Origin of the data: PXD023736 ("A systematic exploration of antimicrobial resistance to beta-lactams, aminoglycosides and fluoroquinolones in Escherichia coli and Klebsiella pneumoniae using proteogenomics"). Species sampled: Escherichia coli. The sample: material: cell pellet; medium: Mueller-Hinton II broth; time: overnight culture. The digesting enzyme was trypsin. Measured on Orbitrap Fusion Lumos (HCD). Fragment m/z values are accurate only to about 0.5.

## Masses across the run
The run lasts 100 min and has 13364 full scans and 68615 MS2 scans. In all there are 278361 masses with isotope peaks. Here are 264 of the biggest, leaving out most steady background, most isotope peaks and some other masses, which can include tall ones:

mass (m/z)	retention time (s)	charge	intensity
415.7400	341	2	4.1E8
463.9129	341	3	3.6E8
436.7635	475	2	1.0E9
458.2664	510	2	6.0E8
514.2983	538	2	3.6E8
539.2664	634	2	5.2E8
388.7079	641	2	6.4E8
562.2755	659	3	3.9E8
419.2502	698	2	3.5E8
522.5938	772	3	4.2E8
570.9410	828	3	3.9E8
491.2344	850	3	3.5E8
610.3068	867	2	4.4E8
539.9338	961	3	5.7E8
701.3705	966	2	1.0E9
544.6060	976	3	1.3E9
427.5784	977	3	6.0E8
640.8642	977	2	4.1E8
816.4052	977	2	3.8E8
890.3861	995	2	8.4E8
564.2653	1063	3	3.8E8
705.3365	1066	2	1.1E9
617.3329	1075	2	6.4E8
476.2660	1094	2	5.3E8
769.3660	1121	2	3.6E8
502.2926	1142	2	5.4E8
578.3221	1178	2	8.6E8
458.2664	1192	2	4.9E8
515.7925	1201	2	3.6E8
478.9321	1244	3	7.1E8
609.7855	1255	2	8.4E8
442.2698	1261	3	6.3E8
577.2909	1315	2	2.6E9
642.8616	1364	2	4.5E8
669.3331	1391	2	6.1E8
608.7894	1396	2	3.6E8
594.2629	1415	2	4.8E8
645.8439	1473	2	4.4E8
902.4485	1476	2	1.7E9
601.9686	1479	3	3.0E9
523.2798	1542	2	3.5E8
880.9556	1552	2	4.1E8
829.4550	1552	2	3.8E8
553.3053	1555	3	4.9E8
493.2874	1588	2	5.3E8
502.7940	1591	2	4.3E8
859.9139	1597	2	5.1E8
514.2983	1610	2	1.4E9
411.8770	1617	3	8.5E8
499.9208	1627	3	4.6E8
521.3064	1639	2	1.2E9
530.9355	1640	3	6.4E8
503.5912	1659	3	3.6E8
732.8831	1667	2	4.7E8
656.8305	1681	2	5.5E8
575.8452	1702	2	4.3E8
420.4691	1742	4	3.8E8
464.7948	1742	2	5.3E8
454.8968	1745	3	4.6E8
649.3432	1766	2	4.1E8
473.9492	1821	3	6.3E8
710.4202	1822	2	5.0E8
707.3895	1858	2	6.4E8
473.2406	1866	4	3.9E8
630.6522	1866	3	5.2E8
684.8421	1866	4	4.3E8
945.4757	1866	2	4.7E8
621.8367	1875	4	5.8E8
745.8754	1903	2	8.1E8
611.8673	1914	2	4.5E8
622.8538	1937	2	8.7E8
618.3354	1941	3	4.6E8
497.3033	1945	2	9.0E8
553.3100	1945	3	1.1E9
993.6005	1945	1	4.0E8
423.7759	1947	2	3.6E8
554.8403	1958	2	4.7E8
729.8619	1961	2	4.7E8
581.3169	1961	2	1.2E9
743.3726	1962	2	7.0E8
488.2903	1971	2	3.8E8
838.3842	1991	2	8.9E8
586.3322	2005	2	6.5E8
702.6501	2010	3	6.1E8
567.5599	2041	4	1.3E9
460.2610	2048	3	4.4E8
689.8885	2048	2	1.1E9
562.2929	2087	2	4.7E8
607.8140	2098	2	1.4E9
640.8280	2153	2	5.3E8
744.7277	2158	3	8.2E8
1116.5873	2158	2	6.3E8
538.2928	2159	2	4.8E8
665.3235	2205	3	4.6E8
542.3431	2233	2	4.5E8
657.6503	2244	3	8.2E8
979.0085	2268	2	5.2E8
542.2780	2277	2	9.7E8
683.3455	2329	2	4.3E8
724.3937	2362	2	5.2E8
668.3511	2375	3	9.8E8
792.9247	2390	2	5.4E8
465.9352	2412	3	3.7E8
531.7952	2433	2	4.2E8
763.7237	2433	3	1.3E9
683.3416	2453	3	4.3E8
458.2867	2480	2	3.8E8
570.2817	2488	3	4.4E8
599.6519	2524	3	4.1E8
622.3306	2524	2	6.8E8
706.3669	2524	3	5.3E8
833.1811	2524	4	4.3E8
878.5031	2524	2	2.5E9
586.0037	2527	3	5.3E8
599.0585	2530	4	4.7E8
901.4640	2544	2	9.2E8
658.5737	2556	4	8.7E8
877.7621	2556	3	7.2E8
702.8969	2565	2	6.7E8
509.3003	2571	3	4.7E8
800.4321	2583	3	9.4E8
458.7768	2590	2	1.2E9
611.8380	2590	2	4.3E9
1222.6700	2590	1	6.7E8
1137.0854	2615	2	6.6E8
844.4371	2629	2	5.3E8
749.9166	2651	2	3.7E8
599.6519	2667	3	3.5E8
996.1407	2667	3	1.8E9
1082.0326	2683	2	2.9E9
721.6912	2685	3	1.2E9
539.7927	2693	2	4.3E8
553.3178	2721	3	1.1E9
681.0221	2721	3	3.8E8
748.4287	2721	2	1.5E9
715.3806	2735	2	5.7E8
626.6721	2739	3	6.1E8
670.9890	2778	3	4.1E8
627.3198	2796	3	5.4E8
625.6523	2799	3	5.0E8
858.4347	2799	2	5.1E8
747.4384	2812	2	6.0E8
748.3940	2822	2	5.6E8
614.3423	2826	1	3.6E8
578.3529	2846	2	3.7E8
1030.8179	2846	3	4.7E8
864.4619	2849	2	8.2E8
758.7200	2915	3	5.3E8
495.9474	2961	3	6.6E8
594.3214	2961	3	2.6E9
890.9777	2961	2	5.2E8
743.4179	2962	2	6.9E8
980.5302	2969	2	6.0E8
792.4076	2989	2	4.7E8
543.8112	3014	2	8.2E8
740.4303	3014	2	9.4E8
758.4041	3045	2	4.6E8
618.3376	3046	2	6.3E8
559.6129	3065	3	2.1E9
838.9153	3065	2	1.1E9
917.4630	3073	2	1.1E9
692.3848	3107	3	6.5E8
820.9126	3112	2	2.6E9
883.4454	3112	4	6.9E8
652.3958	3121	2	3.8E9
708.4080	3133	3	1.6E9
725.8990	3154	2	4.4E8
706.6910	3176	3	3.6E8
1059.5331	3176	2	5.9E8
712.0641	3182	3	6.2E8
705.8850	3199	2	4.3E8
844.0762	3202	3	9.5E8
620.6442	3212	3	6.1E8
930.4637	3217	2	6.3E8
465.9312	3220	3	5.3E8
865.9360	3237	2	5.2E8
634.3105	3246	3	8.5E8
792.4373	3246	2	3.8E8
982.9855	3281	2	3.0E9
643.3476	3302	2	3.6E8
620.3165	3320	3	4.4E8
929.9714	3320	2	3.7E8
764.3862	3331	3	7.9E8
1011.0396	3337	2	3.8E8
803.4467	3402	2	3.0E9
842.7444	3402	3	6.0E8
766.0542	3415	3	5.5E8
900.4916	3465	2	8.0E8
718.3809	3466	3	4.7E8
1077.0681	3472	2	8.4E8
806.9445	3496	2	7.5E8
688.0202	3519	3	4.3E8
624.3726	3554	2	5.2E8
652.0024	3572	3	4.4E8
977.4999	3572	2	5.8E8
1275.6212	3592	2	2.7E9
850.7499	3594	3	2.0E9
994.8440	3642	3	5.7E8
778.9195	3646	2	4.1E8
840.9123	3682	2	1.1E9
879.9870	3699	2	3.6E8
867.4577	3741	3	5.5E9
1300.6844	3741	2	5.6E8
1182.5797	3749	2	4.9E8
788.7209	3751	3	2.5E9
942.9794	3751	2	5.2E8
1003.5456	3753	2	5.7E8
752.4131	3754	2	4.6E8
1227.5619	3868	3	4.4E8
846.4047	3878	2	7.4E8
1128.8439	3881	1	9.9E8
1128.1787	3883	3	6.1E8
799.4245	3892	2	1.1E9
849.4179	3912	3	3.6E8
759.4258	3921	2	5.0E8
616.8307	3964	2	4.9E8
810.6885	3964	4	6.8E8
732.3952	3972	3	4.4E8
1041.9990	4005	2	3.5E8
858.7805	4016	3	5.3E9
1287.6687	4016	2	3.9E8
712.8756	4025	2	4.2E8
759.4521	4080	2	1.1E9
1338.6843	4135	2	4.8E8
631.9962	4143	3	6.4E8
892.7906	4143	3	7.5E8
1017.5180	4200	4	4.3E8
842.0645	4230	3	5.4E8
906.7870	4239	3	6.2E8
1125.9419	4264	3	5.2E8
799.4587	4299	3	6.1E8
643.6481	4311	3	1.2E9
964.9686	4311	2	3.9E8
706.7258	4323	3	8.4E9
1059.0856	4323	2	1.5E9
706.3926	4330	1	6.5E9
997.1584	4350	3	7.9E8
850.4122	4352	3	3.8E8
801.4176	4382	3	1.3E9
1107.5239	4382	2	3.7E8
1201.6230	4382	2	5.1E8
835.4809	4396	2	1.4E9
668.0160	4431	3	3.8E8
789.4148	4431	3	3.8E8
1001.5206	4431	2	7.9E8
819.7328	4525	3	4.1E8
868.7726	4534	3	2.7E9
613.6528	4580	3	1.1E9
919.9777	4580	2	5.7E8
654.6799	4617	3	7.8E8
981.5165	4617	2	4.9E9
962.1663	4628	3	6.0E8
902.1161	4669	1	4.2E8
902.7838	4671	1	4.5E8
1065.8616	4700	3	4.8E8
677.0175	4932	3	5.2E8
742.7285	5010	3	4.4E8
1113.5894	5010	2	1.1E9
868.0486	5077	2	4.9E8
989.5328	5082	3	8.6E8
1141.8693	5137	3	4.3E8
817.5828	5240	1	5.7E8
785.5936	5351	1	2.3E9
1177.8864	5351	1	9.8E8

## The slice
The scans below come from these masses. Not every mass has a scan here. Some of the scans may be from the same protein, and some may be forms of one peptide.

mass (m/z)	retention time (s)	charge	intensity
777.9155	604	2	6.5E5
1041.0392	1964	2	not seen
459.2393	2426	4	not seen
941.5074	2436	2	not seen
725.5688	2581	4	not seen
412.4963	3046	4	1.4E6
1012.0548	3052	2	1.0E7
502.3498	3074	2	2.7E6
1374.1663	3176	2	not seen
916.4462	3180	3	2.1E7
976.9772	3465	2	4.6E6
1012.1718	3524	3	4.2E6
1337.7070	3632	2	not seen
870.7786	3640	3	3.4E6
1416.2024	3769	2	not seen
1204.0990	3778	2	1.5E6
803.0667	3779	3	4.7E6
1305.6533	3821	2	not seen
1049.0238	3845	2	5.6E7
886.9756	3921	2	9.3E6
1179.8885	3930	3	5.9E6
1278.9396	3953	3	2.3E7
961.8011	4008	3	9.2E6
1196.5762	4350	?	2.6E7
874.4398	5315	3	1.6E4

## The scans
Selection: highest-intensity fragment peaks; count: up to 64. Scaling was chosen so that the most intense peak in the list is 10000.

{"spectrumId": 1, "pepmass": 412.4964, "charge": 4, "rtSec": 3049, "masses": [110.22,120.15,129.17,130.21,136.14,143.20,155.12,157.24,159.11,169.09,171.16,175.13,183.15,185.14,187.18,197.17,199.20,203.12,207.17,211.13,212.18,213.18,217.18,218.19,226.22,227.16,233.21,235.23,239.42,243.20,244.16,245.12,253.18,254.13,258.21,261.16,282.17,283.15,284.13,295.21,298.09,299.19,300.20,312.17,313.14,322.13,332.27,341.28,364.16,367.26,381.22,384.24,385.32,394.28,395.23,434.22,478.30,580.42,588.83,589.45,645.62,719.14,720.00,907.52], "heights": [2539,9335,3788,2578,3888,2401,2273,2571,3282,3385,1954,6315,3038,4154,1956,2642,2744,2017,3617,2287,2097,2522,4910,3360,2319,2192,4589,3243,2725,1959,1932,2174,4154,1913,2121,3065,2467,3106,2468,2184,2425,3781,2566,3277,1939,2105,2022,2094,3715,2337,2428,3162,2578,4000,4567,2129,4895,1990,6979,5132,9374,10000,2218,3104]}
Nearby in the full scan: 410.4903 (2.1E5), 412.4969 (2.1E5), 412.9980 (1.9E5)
Peptide: IPFILRPQAWLHR 99%
From: Carboxymuconolactone decarboxylase-like domain-containing protein (AU473_19680, A0AAN1AJ32)
Annotated peaks: 175.13 y1 +R | 312.17 y2 +H | 213.18 y3 2+ +L | 907.52 y7 | 588.83 y9 2+ +LR | 645.62 y10 2+ +I | 719.14 y11 2+ +F | 211.13 b2 +IP | 295.21 y2-NH3 | 183.15 a2 | 110.22 immonium H | 120.15 immonium F | 159.11 immonium W

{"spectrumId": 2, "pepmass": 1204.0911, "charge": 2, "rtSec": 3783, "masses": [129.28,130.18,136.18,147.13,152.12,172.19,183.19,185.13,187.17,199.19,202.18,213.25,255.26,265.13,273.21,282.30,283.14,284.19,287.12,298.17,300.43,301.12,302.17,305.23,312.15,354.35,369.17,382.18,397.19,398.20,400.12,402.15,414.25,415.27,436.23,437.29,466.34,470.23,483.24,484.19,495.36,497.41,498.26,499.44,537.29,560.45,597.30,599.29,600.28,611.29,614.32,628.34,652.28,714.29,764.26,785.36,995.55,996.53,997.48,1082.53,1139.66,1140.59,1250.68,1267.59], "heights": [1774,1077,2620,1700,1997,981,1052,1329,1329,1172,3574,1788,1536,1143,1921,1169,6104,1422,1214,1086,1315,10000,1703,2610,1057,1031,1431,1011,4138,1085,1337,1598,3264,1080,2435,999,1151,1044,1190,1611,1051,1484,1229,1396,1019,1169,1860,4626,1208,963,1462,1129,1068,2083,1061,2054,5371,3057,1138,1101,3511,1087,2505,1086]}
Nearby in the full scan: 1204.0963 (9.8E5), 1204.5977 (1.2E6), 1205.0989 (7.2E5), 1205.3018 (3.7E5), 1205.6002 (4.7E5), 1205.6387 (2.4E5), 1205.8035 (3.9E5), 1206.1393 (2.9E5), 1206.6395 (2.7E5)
Peptide: NSVLVDNGDLIQGSPLADYMSAK 99%
From: 2',3'-cyclic-nucleotide 2'-phosphodiesterase/3'-nucleotidase (cpdB, P08331)
Annotated peaks: 147.13 y1 +K | 305.23 y3 +SA | 436.23 y4 +M | 599.29 y5 +Y | 714.29 y6 +D | 785.36 y7 +A | 995.55 y9 +PL | 1082.53 y10 +S | 1139.66 y11 +G | 1267.59 y12 +Q | 202.18 b2 +NS | 301.12 b3 +V | 414.25 b4 +L | 628.34 b6 +VD | 185.13 b2-NH3 | 283.14 b3-H2O | 397.19 b4-NH3 | 495.36 b5-H2O | 611.29 b6-NH3 | 1250.68 b12-H2O | 273.21 a3 | 136.18 immonium Y | 398.20 b4-NH3 iso1 | 415.27 b4 iso1 | 437.29 y4 iso1 | 600.28 y5 iso1 | 996.53 y9 iso1

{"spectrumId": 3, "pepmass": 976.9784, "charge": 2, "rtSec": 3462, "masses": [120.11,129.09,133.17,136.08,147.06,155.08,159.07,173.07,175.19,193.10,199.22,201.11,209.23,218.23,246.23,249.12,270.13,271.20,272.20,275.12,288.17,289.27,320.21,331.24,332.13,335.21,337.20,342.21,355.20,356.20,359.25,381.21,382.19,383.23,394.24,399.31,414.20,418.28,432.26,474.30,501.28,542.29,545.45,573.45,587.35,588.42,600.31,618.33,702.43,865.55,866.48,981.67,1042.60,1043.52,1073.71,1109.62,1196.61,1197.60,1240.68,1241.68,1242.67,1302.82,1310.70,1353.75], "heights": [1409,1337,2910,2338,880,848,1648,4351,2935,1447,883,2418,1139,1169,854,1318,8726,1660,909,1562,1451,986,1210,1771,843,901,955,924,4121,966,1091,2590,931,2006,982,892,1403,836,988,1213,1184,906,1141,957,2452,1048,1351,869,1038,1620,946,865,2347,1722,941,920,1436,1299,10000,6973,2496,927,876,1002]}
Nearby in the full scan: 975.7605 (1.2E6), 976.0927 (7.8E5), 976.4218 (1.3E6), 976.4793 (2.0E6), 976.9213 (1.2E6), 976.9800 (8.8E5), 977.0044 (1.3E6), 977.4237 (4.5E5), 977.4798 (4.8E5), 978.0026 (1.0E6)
Peptide: unidentified

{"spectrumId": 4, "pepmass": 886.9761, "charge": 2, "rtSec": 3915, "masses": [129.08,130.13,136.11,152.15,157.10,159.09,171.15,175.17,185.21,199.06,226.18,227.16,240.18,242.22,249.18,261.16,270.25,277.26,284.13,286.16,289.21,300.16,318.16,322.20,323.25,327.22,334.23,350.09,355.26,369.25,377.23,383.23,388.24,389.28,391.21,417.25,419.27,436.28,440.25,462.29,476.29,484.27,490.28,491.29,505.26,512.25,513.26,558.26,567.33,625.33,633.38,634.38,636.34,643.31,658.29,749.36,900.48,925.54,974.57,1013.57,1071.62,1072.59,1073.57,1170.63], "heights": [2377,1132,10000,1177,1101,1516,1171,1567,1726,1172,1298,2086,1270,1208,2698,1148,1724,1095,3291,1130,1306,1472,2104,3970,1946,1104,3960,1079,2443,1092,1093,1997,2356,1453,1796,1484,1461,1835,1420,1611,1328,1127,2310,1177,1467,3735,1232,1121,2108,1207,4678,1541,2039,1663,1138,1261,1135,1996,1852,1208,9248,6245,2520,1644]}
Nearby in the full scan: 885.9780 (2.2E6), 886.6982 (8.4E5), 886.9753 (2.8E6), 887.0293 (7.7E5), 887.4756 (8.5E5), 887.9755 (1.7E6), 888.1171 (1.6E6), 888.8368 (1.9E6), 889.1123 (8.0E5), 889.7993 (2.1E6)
Peptide: IGYIGVVPPQIMGWDK 99%
From: 2',3'-cyclic-nucleotide 2'-phosphodiesterase/3'-nucleotidase (cpdB, P08331)
Annotated peaks: 505.26 y4 | 636.34 y5 +M | 749.36 y6 +I | 974.57 y8 +PQ | 1071.62 y9 +P | 1170.63 y10 +V | 171.15 b2 +IG | 334.23 b3 +Y | 129.08 y1-H2O | 419.27 a4 | 476.29 a5 | 136.11 immonium Y | 159.09 immonium W | 1072.59 y9 iso1

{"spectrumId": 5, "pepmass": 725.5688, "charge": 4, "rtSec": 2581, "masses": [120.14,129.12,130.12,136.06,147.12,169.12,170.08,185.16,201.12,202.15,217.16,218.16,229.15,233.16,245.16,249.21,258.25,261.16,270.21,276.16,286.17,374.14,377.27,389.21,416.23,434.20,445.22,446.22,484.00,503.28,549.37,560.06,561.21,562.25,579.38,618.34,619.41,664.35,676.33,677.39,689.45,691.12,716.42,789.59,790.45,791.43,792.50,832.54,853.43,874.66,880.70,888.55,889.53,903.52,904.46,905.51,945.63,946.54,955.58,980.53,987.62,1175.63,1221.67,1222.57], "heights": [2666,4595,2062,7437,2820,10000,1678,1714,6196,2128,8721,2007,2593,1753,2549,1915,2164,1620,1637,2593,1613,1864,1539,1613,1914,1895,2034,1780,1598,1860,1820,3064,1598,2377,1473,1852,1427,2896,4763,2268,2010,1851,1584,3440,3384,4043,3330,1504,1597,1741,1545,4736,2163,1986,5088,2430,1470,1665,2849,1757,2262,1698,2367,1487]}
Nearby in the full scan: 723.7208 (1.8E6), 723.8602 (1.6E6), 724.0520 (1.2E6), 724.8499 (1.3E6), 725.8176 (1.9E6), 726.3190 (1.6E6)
Peptide: IMETTDLHSNMMDFDYYKDTATEK 90%
From: 2',3'-cyclic-nucleotide 2'-phosphodiesterase/3'-nucleotidase (cpdB, P08331)
Annotated peaks: 147.12 y1 +K | 276.16 y2 +E | 377.27 y3 +T | 549.37 y5 +TA | 664.35 y6 +D | 955.58 y8 +YK | 560.06 y9 2+ +Y | 245.16 b2 +IM | 374.14 b3 +E | 129.12 y1-H2O | 217.16 a2 | 120.14 immonium F | 136.06 immonium Y

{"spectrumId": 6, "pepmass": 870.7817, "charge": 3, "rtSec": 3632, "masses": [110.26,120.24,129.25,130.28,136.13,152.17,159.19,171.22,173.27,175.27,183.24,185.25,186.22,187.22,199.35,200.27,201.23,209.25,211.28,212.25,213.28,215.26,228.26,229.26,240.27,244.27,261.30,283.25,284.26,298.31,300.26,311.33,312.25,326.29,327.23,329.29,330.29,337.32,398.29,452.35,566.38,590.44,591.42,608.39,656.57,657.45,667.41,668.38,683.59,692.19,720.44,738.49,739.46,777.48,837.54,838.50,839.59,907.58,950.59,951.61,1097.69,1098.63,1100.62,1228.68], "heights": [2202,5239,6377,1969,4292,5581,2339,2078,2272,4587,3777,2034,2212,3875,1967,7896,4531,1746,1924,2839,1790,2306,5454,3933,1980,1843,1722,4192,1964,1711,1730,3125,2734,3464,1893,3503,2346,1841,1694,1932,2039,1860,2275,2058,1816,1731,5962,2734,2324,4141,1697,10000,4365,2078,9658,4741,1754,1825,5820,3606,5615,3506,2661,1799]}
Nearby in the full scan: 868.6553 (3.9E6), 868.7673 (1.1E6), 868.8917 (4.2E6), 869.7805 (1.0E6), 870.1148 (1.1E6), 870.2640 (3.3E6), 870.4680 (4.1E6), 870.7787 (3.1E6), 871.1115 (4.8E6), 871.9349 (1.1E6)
Peptide: NLTFNGKPIDPNAMFLVATNNYR 90%
From: 2',3'-cyclic-nucleotide 2'-phosphodiesterase/3'-nucleotidase (cpdB, P08331)
Annotated peaks: 175.27 y1 +R | 452.35 y3 +NY | 566.38 y4 +N | 667.41 y5 +T | 738.49 y6 +A | 837.54 y7 +V | 950.59 y8 +L | 1097.69 y9 +F | 1228.68 y10 +M | 228.26 b2 +NL | 329.29 b3 +T | 590.44 b5 +FN | 1100.62 b10 | 656.57 b12 2+ +PN | 692.19 b13 2+ +A | 720.44 y6-H2O | 211.28 b2-NH3 | 200.27 a2 | 120.24 immonium F | 136.13 immonium Y | 668.38 y5 iso1 | 739.46 y6 iso1 | 838.50 y7 iso1 | 951.61 y8 iso1 | 1098.63 y9 iso1

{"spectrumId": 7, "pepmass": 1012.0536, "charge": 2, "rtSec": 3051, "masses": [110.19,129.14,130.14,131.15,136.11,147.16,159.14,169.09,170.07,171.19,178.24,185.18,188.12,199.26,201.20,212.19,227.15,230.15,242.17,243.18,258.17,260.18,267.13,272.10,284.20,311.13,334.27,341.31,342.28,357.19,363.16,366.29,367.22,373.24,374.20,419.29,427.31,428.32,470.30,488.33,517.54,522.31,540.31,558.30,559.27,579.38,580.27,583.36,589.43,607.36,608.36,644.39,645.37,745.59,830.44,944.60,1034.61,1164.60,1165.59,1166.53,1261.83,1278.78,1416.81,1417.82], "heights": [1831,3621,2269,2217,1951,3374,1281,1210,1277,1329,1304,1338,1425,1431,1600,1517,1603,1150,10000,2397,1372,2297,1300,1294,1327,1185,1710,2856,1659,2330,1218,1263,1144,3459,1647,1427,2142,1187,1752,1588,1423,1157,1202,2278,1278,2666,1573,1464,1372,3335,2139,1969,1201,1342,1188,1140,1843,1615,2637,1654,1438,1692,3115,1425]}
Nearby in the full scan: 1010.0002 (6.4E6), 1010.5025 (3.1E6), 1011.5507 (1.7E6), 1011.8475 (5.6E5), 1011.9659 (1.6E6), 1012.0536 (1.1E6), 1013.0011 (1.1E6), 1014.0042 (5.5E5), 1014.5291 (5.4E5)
Peptide: no confident match

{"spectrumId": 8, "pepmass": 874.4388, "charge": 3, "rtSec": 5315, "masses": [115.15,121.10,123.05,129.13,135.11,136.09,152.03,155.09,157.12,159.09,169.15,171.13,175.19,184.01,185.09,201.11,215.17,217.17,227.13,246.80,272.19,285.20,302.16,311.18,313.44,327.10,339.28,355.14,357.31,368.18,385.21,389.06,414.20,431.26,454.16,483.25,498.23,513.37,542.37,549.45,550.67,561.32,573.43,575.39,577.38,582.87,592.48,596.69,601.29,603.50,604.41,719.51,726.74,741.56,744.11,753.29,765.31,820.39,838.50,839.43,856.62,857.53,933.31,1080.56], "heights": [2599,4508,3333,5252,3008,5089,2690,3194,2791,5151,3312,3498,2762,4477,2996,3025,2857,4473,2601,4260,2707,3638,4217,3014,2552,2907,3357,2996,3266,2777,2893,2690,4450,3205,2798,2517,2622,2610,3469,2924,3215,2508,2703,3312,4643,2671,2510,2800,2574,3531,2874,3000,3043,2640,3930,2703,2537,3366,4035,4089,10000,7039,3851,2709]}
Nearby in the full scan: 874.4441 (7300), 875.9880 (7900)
Peptide: unknown

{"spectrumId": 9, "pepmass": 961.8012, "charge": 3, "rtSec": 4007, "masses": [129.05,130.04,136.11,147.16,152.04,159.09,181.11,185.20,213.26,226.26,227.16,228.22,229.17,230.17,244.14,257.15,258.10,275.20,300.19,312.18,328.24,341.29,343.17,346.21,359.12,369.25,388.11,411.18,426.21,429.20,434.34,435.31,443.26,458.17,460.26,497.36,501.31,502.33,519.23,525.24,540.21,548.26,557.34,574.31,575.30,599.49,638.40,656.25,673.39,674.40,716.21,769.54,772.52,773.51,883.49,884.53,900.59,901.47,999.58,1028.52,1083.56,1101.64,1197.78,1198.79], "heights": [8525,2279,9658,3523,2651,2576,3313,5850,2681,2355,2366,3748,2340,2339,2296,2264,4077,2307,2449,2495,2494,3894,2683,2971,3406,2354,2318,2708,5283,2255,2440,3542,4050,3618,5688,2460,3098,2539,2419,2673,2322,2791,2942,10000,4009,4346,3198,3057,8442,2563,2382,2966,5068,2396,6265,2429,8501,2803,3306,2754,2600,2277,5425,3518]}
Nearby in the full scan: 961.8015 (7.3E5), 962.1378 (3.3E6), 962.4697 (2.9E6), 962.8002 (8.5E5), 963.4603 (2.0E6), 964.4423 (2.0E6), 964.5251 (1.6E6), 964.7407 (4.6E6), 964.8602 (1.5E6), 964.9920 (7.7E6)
Peptide: SADNMYSYLALVQDDPTVQVVNNAQK 99%
From: 2',3'-cyclic-nucleotide 2'-phosphodiesterase/3'-nucleotidase (cpdB, P08331)
Annotated peaks: 147.16 y1 +K | 275.20 y2 +Q | 346.21 y3 +A | 460.26 y4 +N | 574.31 y5 +N | 673.39 y6 +V | 772.52 y7 +V | 900.59 y8 +Q | 999.58 y9 +V | 1197.78 y11 +PT | 599.49 y11 2+ | 1101.64 y20 2+ | 159.09 b2 +SA | 388.11 b4 +DN | 519.23 b5 +M | 328.24 y3-H2O | 557.34 y5-NH3 | 1083.56 y10-NH3 | 769.54 y14-H2O 2+ | 1028.52 b9-NH3 | 257.15 y2-H2O or b3-NH3 | 883.49 b16-H2O 2+ or y8-NH3 | 136.11 immonium Y | 575.30 y5 iso1 | 674.40 y6 iso1 | 773.51 y7 iso1 | 901.47 y8 iso1 | 1198.79 y11 iso1

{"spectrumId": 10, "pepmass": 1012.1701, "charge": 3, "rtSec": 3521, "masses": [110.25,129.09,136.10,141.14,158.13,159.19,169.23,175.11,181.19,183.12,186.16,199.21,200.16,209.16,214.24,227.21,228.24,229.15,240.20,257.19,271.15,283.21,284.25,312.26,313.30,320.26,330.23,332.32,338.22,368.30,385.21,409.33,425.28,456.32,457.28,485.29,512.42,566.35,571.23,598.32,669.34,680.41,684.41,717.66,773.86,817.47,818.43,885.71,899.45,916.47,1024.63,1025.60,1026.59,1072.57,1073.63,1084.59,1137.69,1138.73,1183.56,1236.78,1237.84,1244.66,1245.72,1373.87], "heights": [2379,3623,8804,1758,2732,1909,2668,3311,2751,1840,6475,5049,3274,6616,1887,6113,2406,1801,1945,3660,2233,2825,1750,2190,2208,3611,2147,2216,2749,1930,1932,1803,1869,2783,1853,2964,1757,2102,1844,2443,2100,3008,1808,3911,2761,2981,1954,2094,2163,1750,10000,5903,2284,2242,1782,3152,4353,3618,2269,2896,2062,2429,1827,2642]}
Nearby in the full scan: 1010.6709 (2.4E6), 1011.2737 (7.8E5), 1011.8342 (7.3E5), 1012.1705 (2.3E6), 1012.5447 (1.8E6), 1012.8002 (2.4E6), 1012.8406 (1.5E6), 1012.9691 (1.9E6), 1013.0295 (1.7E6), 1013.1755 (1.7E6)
Peptide: NAAQALTDDGTLYGATILGDGVVHNSFGQK isolated at M+1 90%
From: Putative uncharacterized protein YbcY (ybcY, P77460)
Annotated peaks: 332.32 y3 +GQK | 566.35 y5 +SF | 680.41 y6 +N | 817.47 y7 +H | 409.33 y7 2+ | 916.47 y8 +V | 1072.57 y10 +GV | 1244.66 y12 +GD | 186.16 b2 +NA | 257.19 b3 +A | 385.21 b4 +Q | 456.32 b5 +A | 899.45 y8-NH3 | 368.30 b4-NH3 | 158.13 a2 | 129.09 y1-H2O or b3 2+ | 240.20 b3-NH3 or y4 2+ | 110.25 immonium H | 136.10 immonium Y | 818.43 y7 iso1 | 1073.63 y10 iso1 | 1245.72 y12 iso1

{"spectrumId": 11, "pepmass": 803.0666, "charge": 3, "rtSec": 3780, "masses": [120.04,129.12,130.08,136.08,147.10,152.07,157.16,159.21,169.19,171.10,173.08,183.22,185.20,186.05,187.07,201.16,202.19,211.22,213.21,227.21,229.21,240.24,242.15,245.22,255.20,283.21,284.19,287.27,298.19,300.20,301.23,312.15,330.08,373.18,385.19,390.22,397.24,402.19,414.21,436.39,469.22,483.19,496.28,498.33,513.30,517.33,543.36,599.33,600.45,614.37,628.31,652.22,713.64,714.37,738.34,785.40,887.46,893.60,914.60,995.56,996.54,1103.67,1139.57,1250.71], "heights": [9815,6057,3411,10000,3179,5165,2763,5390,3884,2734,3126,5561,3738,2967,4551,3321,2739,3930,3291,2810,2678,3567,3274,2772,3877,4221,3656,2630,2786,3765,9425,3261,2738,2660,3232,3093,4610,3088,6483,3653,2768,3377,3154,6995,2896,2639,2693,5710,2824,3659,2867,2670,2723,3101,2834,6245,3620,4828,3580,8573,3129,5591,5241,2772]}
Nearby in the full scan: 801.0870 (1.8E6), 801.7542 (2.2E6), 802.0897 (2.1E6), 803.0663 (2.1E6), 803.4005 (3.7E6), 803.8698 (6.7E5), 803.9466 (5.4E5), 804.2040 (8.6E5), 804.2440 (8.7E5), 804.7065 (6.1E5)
Same neutral mass as scan 2, in a different charge state and at about the same time. Shared peaks include scan 2's b6, y1, y4, y5, y6, y7, y9 and y11.
Peptide: NSVLVDNGDLIQGSPLADYMSAK 99%
From: 2',3'-cyclic-nucleotide 2'-phosphodiesterase/3'-nucleotidase (cpdB, P08331)
Annotated peaks: 147.10 y1 +K | 436.39 y4 +MSA | 599.33 y5 +Y | 300.20 y5 2+ | 714.37 y6 +D | 785.40 y7 +A | 995.56 y9 +PL | 498.33 y9 2+ | 1139.57 y11 +GS | 1103.67 y21 2+ | 301.23 b3 +NSV | 414.21 b4 +L | 513.30 b5 +V | 628.31 b6 +D | 914.60 b9 +NGD | 129.12 y1-H2O | 287.27 y3-H2O | 738.34 y14-H2O 2+ | 283.21 b3-H2O | 1250.71 b12-H2O or y12-NH3 | 136.08 immonium Y | 600.45 y5 iso1 | 996.54 y9 iso1

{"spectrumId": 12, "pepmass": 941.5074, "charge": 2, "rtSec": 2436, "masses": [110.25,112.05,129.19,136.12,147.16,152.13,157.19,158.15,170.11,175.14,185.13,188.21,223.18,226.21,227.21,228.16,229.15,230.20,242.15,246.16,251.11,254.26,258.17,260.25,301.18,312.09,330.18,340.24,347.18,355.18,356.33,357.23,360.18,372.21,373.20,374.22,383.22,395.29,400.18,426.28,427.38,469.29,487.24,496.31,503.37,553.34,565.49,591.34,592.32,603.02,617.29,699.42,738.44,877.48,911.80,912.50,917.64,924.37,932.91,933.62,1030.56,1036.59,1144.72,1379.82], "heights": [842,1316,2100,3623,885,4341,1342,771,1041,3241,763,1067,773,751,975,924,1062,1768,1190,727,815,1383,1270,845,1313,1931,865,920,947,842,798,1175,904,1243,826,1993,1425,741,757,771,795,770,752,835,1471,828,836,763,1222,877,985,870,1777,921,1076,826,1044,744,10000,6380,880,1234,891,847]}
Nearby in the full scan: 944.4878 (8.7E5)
Peptide: RPELLENLALTEEQAR 99%
From: tRNA (guanine-N(1)-)-methyltransferase (trmD, P0A875)
Annotated peaks: 175.14 y1 +R | 246.16 y2 +A | 374.22 y3 +Q | 503.37 y4 +E | 1030.56 y9 | 1144.72 y10 +N | 254.26 b2 +RP | 383.22 b3 +E | 496.31 b4 +L | 738.44 b6 +LE | 1036.59 b9 +NLA | 1379.82 b12 +LTE | 157.19 y1-H2O | 229.15 y2-NH3 | 357.23 y3-NH3 | 591.34 b5-H2O | 592.32 b5-NH3 | 129.19 a1 | 226.21 a2 | 355.18 a3 | 932.91 precursor-H2O 2+

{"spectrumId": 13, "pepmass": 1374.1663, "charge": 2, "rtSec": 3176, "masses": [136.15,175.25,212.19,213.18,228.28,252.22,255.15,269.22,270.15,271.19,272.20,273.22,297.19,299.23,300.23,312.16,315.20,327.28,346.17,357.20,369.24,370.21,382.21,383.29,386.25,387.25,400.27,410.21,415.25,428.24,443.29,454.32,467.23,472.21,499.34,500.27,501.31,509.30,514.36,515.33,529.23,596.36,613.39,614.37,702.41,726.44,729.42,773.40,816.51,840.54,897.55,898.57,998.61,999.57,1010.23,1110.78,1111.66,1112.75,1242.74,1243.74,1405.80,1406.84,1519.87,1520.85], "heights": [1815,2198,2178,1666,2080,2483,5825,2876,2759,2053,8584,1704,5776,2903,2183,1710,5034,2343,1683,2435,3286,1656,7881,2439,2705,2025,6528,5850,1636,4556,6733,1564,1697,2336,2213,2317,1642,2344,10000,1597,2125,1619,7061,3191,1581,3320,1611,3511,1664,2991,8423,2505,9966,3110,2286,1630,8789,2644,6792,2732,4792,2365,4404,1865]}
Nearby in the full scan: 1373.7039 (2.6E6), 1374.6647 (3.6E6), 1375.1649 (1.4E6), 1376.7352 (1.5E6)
Peptide: EAGGIVSDFTGGHNYMLTGNIVAGNPR 99%
From: Nus factor SuhB (suhB, P0ADG6)
Annotated peaks: 175.25 y1 +R | 272.20 y2 +P | 386.25 y3 +N | 443.29 y4 +G | 514.36 y5 +A | 613.39 y6 +V | 726.44 y7 +I | 840.54 y8 +N | 897.55 y9 +G | 998.61 y10 +T | 1111.66 y11 +L | 1242.74 y12 +M | 1405.80 y13 +Y | 1519.87 y14 +N | 1010.23 y19 2+ | 315.20 b4 | 428.24 b5 +I | 729.42 b8 +VSD | 255.15 y2-NH3 | 369.24 y3-NH3 | 297.19 b4-H2O | 410.21 b5-H2O | 509.30 b6-H2O | 400.27 a5 | 499.34 a6 | 596.36 b7-H2O or y6-NH3 | 136.15 immonium Y | 515.33 y5 iso1 | 898.57 y9 iso1 | 999.57 y10 iso1 | 1112.75 y11 iso1 | 1243.74 y12 iso1 | 1406.84 y13 iso1 | 1520.85 y14 iso1

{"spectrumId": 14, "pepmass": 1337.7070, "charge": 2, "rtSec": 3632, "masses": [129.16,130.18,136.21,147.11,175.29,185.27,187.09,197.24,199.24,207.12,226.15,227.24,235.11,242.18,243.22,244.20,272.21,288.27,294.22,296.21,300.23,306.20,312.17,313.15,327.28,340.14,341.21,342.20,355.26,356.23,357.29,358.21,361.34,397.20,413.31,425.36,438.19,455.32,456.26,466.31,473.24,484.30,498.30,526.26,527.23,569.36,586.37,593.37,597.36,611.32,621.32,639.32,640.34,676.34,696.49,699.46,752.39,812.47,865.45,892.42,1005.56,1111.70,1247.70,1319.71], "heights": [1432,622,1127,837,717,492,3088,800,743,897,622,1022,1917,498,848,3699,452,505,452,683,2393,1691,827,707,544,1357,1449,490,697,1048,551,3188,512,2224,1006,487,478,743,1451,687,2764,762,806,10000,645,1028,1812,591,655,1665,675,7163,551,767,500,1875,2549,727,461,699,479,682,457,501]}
Peptide: no confident match

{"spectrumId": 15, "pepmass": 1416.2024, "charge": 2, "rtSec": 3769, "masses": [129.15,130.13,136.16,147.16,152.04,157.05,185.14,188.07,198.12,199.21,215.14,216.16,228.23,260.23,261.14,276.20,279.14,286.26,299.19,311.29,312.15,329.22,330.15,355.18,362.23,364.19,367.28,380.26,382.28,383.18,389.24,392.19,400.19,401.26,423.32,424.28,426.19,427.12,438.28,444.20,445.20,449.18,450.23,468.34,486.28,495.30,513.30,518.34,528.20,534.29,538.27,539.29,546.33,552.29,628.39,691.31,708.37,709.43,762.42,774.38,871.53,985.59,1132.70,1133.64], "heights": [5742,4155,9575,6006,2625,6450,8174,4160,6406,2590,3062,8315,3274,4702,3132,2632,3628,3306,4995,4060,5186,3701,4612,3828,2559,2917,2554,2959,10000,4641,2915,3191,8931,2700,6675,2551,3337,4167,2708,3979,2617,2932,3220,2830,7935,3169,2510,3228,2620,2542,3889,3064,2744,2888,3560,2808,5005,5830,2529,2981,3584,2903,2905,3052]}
Peptide: ALNTLDYTVGTLGNHEFNYGLDYLK 99%
From: 2',3'-cyclic-nucleotide 2'-phosphodiesterase/3'-nucleotidase (cpdB, P08331)
Annotated peaks: 147.16 y1 +K | 260.23 y2 +L | 423.32 y3 +Y | 538.27 y4 +D | 708.37 y6 +GL | 871.53 y7 +Y | 985.59 y8 +N | 185.14 b2 +AL | 299.19 b3 +N | 400.19 b4 +T | 513.30 b5 +L | 628.39 b6 +D | 129.15 y1-H2O | 691.31 y6-NH3 | 495.30 b5-H2O | 774.38 b7-NH3 | 157.05 a2 | 1132.70 y9 or b11-NH3 | 136.16 immonium Y | 401.26 b4 iso1 | 424.28 y3 iso1

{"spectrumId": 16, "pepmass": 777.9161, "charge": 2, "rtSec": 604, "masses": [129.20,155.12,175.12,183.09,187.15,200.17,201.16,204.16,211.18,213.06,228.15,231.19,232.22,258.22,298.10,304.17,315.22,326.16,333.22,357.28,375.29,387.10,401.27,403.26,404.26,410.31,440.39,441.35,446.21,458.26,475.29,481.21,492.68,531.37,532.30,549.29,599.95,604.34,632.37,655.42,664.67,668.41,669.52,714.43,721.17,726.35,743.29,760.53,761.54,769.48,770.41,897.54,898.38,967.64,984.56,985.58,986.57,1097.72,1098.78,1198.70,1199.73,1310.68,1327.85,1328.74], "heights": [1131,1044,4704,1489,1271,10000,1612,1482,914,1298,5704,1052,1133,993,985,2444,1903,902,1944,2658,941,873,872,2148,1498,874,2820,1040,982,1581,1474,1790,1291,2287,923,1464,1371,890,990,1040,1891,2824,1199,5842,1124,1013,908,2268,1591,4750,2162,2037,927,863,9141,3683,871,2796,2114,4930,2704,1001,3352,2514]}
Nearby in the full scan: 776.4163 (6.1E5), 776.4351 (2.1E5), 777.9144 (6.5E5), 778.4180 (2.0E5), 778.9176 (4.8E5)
Peptide: NLETLSQTHKVER 99%
From: tRNA/tmRNA (uracil-C(5))-methyltransferase (trmA, P23003)
Annotated peaks: 175.12 y1 +R | 304.17 y2 +E | 403.26 y3 +V | 531.37 y4 +K | 668.41 y5 +H | 769.48 y6 +T | 897.54 y7 +Q | 984.56 y8 +S | 1097.72 y9 +L | 1198.70 y10 +T | 599.95 y10 2+ | 1327.85 y11 +E | 664.67 y11 2+ | 721.17 y12 2+ +L | 228.15 b2 +NL | 357.28 b3 +E | 458.26 b4 +T | 1310.68 y11-NH3 | 211.18 b2-NH3 | 200.17 a2 | 440.39 y7-H2O 2+ or b4-H2O | 532.30 y4 iso1 | 669.52 y5 iso1 | 770.41 y6 iso1 | 898.38 y7 iso1 | 985.58 y8 iso1 | 1098.78 y9 iso1 | 1199.73 y10 iso1 | 1328.74 y11 iso1

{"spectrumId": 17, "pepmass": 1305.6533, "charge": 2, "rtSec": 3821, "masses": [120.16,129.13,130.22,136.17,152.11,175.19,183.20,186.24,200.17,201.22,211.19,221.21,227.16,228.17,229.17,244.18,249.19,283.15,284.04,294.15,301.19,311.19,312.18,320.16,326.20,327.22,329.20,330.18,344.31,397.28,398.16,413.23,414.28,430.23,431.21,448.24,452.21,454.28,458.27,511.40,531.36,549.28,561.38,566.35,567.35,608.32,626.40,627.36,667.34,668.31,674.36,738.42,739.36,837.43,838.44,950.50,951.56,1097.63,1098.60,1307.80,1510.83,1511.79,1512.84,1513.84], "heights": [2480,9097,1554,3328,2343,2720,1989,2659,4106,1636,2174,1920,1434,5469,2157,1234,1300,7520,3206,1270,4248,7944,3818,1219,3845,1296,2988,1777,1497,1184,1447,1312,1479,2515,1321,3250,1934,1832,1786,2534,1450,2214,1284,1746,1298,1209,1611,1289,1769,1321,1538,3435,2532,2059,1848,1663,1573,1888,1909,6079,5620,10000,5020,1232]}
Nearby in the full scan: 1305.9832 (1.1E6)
The same neutral mass as scan 6, in a different charge state, but 3 min later. The peaks in common include that scan's y1, y3, y4, y5, y6, y7, y8 and y9.
Peptide: NLTFNGKPIDPNAMFLVATNNYR 90%
From: 2',3'-cyclic-nucleotide 2'-phosphodiesterase/3'-nucleotidase (cpdB, P08331)
Annotated peaks: 175.19 y1 +R | 452.21 y3 +NY | 566.35 y4 +N | 667.34 y5 +T | 738.42 y6 +A | 837.43 y7 +V | 950.50 y8 +L | 1097.63 y9 +F | 1510.83 y13 | 228.17 b2 +NL | 329.20 b3 +T | 1513.84 b14 | 320.16 y2-H2O | 549.28 y4-NH3 | 211.19 b2-NH3 | 311.19 b3-H2O | 458.27 b4-H2O | 200.17 a2 | 301.19 a3 | 120.16 immonium F | 136.17 immonium Y

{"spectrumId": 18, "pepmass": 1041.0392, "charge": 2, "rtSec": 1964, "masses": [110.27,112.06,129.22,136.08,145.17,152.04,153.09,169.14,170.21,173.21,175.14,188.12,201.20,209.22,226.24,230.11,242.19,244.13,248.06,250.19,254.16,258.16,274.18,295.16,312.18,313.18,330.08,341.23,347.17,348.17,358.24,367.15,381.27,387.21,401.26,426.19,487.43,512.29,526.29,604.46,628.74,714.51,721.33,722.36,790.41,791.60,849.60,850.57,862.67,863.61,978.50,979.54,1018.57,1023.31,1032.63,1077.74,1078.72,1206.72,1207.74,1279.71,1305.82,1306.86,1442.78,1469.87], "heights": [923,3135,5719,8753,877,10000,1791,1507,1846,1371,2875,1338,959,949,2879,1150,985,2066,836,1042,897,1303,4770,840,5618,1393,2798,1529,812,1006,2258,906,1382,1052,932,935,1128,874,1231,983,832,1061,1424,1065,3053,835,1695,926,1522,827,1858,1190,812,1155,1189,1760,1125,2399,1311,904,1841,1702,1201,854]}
Peptide: KNDPASYVEVEKGQLTFR 99%
From: 2',3'-cyclic-nucleotide 2'-phosphodiesterase/3'-nucleotidase (cpdB, P08331)
Annotated peaks: 175.14 y1 +R | 721.33 y6 | 849.60 y7 +K | 978.50 y8 +E | 1077.74 y9 +V | 1206.72 y10 +E | 1305.82 y11 +V | 862.67 y15 2+ | 358.24 b3 +KND | 526.29 b5 +PA | 226.24 b2-NH3 | 341.23 b3-NH3 | 136.08 immonium Y | 850.57 y7 iso1 | 979.54 y8 iso1 | 1078.72 y9 iso1 | 1207.74 y10 iso1 | 1306.86 y11 iso1

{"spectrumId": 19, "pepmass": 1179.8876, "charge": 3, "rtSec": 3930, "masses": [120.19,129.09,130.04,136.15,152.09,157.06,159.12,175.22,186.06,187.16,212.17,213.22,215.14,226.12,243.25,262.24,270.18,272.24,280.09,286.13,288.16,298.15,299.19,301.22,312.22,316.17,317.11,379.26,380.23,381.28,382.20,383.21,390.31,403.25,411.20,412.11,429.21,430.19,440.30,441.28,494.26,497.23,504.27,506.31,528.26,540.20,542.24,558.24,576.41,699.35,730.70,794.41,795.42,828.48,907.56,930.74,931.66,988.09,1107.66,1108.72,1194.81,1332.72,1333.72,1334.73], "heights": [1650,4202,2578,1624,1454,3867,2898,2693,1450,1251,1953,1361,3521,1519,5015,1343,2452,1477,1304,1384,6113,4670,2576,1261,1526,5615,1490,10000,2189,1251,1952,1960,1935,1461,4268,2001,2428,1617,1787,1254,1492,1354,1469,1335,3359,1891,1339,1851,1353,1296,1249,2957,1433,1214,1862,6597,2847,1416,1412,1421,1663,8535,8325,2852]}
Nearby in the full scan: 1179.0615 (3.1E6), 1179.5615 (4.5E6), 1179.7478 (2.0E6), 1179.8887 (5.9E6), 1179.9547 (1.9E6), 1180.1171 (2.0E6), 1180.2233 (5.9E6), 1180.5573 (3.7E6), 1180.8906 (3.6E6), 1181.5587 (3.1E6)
Peptide: EWLEC[+57.0215]SAGQFNQIDPNSTKPQSLINWDGFR 90%
From: 2',3'-cyclic-nucleotide 2'-phosphodiesterase/3'-nucleotidase (cpdB, P08331)
Annotated peaks: 175.22 y1 +R | 379.26 y3 +GF | 494.26 y4 +D | 794.41 y6 +NW | 907.56 y7 +I | 1107.66 y9 +SL | 1332.72 y11 +PQ | 930.74 y16 2+ | 988.09 y17 2+ +D | 1108.72 y19 2+ +QI | 316.17 b2 +EW | 429.21 b3 +L | 215.14 b3 2+ | 558.24 b4 +E | 157.06 y1-H2O | 298.15 b2-H2O | 411.20 b3-H2O | 540.20 b4-H2O | 288.16 a2 | 120.19 immonium F | 159.12 immonium W | 380.23 y3 iso1 | 795.42 y6 iso1 | 1333.72 y11 iso1

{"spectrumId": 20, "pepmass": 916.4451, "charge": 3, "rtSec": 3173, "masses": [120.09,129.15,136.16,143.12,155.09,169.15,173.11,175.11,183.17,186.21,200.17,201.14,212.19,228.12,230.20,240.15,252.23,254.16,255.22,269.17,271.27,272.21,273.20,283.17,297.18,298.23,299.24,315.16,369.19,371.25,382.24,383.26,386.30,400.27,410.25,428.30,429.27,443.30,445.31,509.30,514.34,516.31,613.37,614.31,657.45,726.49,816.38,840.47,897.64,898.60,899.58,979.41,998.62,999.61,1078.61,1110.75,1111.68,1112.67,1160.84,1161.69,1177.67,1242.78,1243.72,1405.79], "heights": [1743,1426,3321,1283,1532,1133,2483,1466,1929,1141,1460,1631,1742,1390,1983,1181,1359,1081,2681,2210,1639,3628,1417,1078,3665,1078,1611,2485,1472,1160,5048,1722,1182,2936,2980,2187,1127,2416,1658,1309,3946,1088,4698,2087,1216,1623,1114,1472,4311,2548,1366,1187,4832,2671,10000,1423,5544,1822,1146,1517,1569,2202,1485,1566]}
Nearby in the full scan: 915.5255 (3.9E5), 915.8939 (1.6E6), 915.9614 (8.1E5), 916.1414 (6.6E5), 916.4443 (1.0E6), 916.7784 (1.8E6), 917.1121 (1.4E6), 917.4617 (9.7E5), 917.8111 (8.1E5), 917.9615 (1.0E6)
Same neutral mass as scan 13, in a different charge state and at about the same time. The peaks in common include that scan's y6, y7, y8, y9, y10, y11, y12 and y13.
Peptide: EAGGIVSDFTGGHNYMLTGNIVAGNPR 99%
From: Nus factor SuhB (suhB, P0ADG6)
Annotated peaks: 175.11 y1 +R | 272.21 y2 +P | 386.30 y3 +N | 443.30 y4 +G | 514.34 y5 +A | 613.37 y6 +V | 726.49 y7 +I | 840.47 y8 +N | 897.64 y9 +G | 998.62 y10 +T | 1111.68 y11 +L | 1242.78 y12 +M | 1405.79 y13 +Y | 1160.84 y22 2+ | 201.14 b2 +EA | 315.16 b4 +GG | 428.30 b5 +I | 255.22 y2-NH3 | 183.17 b2-H2O | 240.15 b3-H2O | 297.18 b4-H2O | 410.25 b5-H2O | 509.30 b6-H2O | 173.11 a2 | 230.20 a3 | 400.27 a5 | 120.09 immonium F | 136.16 immonium Y | 898.60 y9 iso1 | 999.61 y10 iso1 | 1112.67 y11 iso1 | 1243.72 y12 iso1

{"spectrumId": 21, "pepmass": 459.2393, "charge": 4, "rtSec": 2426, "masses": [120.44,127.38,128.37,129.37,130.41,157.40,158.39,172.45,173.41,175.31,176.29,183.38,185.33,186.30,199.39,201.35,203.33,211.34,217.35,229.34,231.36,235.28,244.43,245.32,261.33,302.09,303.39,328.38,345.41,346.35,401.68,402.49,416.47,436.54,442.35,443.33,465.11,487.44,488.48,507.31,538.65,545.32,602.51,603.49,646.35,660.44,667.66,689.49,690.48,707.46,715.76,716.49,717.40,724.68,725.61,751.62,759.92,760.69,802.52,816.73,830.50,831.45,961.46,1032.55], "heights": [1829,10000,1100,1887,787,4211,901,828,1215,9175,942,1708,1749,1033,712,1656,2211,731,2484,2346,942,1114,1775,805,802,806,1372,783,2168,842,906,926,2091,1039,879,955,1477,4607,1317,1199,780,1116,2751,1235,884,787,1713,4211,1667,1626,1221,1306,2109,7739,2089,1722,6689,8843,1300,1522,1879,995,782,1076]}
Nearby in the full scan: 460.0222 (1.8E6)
Peptide: AMLANMRDELSDALKR 99%
From: Nus factor SuhB (suhB, P0ADG6)
Annotated peaks: 175.31 y1 +R | 303.39 y2 +K | 416.47 y3 +L | 487.44 y4 +A | 244.43 y4 2+ | 602.51 y5 +D | 689.49 y6 +S | 345.41 y6 2+ | 802.52 y7 +L | 667.66 y11 2+ | 724.68 y12 2+ +N | 759.92 y13 2+ +A | 816.73 y14 2+ +L | 203.33 b2 +AM | 1032.55 b9 | 830.50 b15 2+ | 443.33 b8-H2O 2+ | 488.48 y4 iso1 | 603.49 y5 iso1 | 690.48 y6 iso1

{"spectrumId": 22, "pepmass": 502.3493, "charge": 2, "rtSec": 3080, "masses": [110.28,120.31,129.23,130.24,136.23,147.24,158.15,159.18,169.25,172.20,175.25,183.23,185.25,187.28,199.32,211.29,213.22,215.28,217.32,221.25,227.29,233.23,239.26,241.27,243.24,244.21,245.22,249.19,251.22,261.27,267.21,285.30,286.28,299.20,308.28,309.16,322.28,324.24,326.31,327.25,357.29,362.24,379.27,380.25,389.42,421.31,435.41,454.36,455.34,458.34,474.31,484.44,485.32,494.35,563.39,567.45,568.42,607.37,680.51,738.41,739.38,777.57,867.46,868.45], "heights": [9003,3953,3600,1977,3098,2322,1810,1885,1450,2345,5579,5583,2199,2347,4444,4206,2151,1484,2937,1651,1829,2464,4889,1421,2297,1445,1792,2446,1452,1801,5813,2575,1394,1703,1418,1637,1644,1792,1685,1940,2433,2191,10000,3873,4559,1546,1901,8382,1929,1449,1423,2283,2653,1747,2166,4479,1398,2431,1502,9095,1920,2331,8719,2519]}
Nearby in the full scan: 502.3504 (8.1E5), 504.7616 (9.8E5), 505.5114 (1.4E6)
Peptide: LLPILPPLK 99%
From: Probable Ni/Fe-hydrogenase 2 b-type cytochrome subunit (hybB, P37180)
Annotated peaks: 147.24 y1 +K | 357.29 y3 +PL | 454.36 y4 +P | 567.45 y5 +L | 680.51 y6 +I | 777.57 y7 +P | 389.42 y7 2+ | 227.29 b2 +LL | 324.24 b3 +P | 129.23 y1-H2O | 243.24 y2-NH3 | 199.32 a2 | 455.34 y4 iso1 | 568.42 y5 iso1

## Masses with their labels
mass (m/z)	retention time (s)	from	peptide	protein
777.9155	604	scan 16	NLETLSQTHKVER	trmA
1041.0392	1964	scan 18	KNDPASYVEVEKGQLTFR	cpdB
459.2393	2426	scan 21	AMLANMRDELSDALKR	suhB
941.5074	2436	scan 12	RPELLENLALTEEQAR	trmD
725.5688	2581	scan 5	IMETTDLHSNMMDFDYYKDTATEK	cpdB
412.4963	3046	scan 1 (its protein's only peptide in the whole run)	IPFILRPQAWLHR	Carboxymuconolactone decarboxylase-like domain-containing protein (A0AAN1AJ32) (rests on one peptide)
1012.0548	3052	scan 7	unknown	-
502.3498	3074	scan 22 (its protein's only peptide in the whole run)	LLPILPPLK	hybB (rests on one peptide)
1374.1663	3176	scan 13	EAGGIVSDFTGGHNYMLTGNIVAGNPR	suhB
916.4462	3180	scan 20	EAGGIVSDFTGGHNYMLTGNIVAGNPR	suhB
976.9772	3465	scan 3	unknown	-
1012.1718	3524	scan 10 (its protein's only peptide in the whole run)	NAAQALTDDGTLYGATILGDGVVHNSFGQK isolated at M+1	ybcY (rests on one peptide)
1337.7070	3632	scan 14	unknown	-
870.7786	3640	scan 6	NLTFNGKPIDPNAMFLVATNNYR	cpdB
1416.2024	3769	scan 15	ALNTLDYTVGTLGNHEFNYGLDYLK	cpdB
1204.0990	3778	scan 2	NSVLVDNGDLIQGSPLADYMSAK	cpdB
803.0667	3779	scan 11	NSVLVDNGDLIQGSPLADYMSAK	cpdB
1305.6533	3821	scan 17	NLTFNGKPIDPNAMFLVATNNYR	cpdB
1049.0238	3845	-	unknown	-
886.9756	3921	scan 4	IGYIGVVPPQIMGWDK	cpdB
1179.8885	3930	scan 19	EWLEC[+57.0215]SAGQFNQIDPNSTKPQSLINWDGFR	cpdB
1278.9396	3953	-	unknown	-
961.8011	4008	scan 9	SADNMYSYLALVQDDPTVQVVNNAQK	cpdB
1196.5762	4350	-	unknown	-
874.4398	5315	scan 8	unknown	-

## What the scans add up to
- Scans 2, 4, 5, 6, 9, 11, 15, 17, 18 and 19: 8 peptides of 2',3'-cyclic-nucleotide 2'-phosphodiesterase/3'-nucleotidase (cpdB, P08331). These scans cover residues 26-49, 68-90, 103-127, 174-189, 359-384, 415-432, 456-485 and 523-545 of its 647 residues.
- Scans 13, 20 and 21: 2 peptides of Nus factor SuhB (suhB, P0ADG6). These scans cover residues 222-248 and 252-267 of its 267 residues.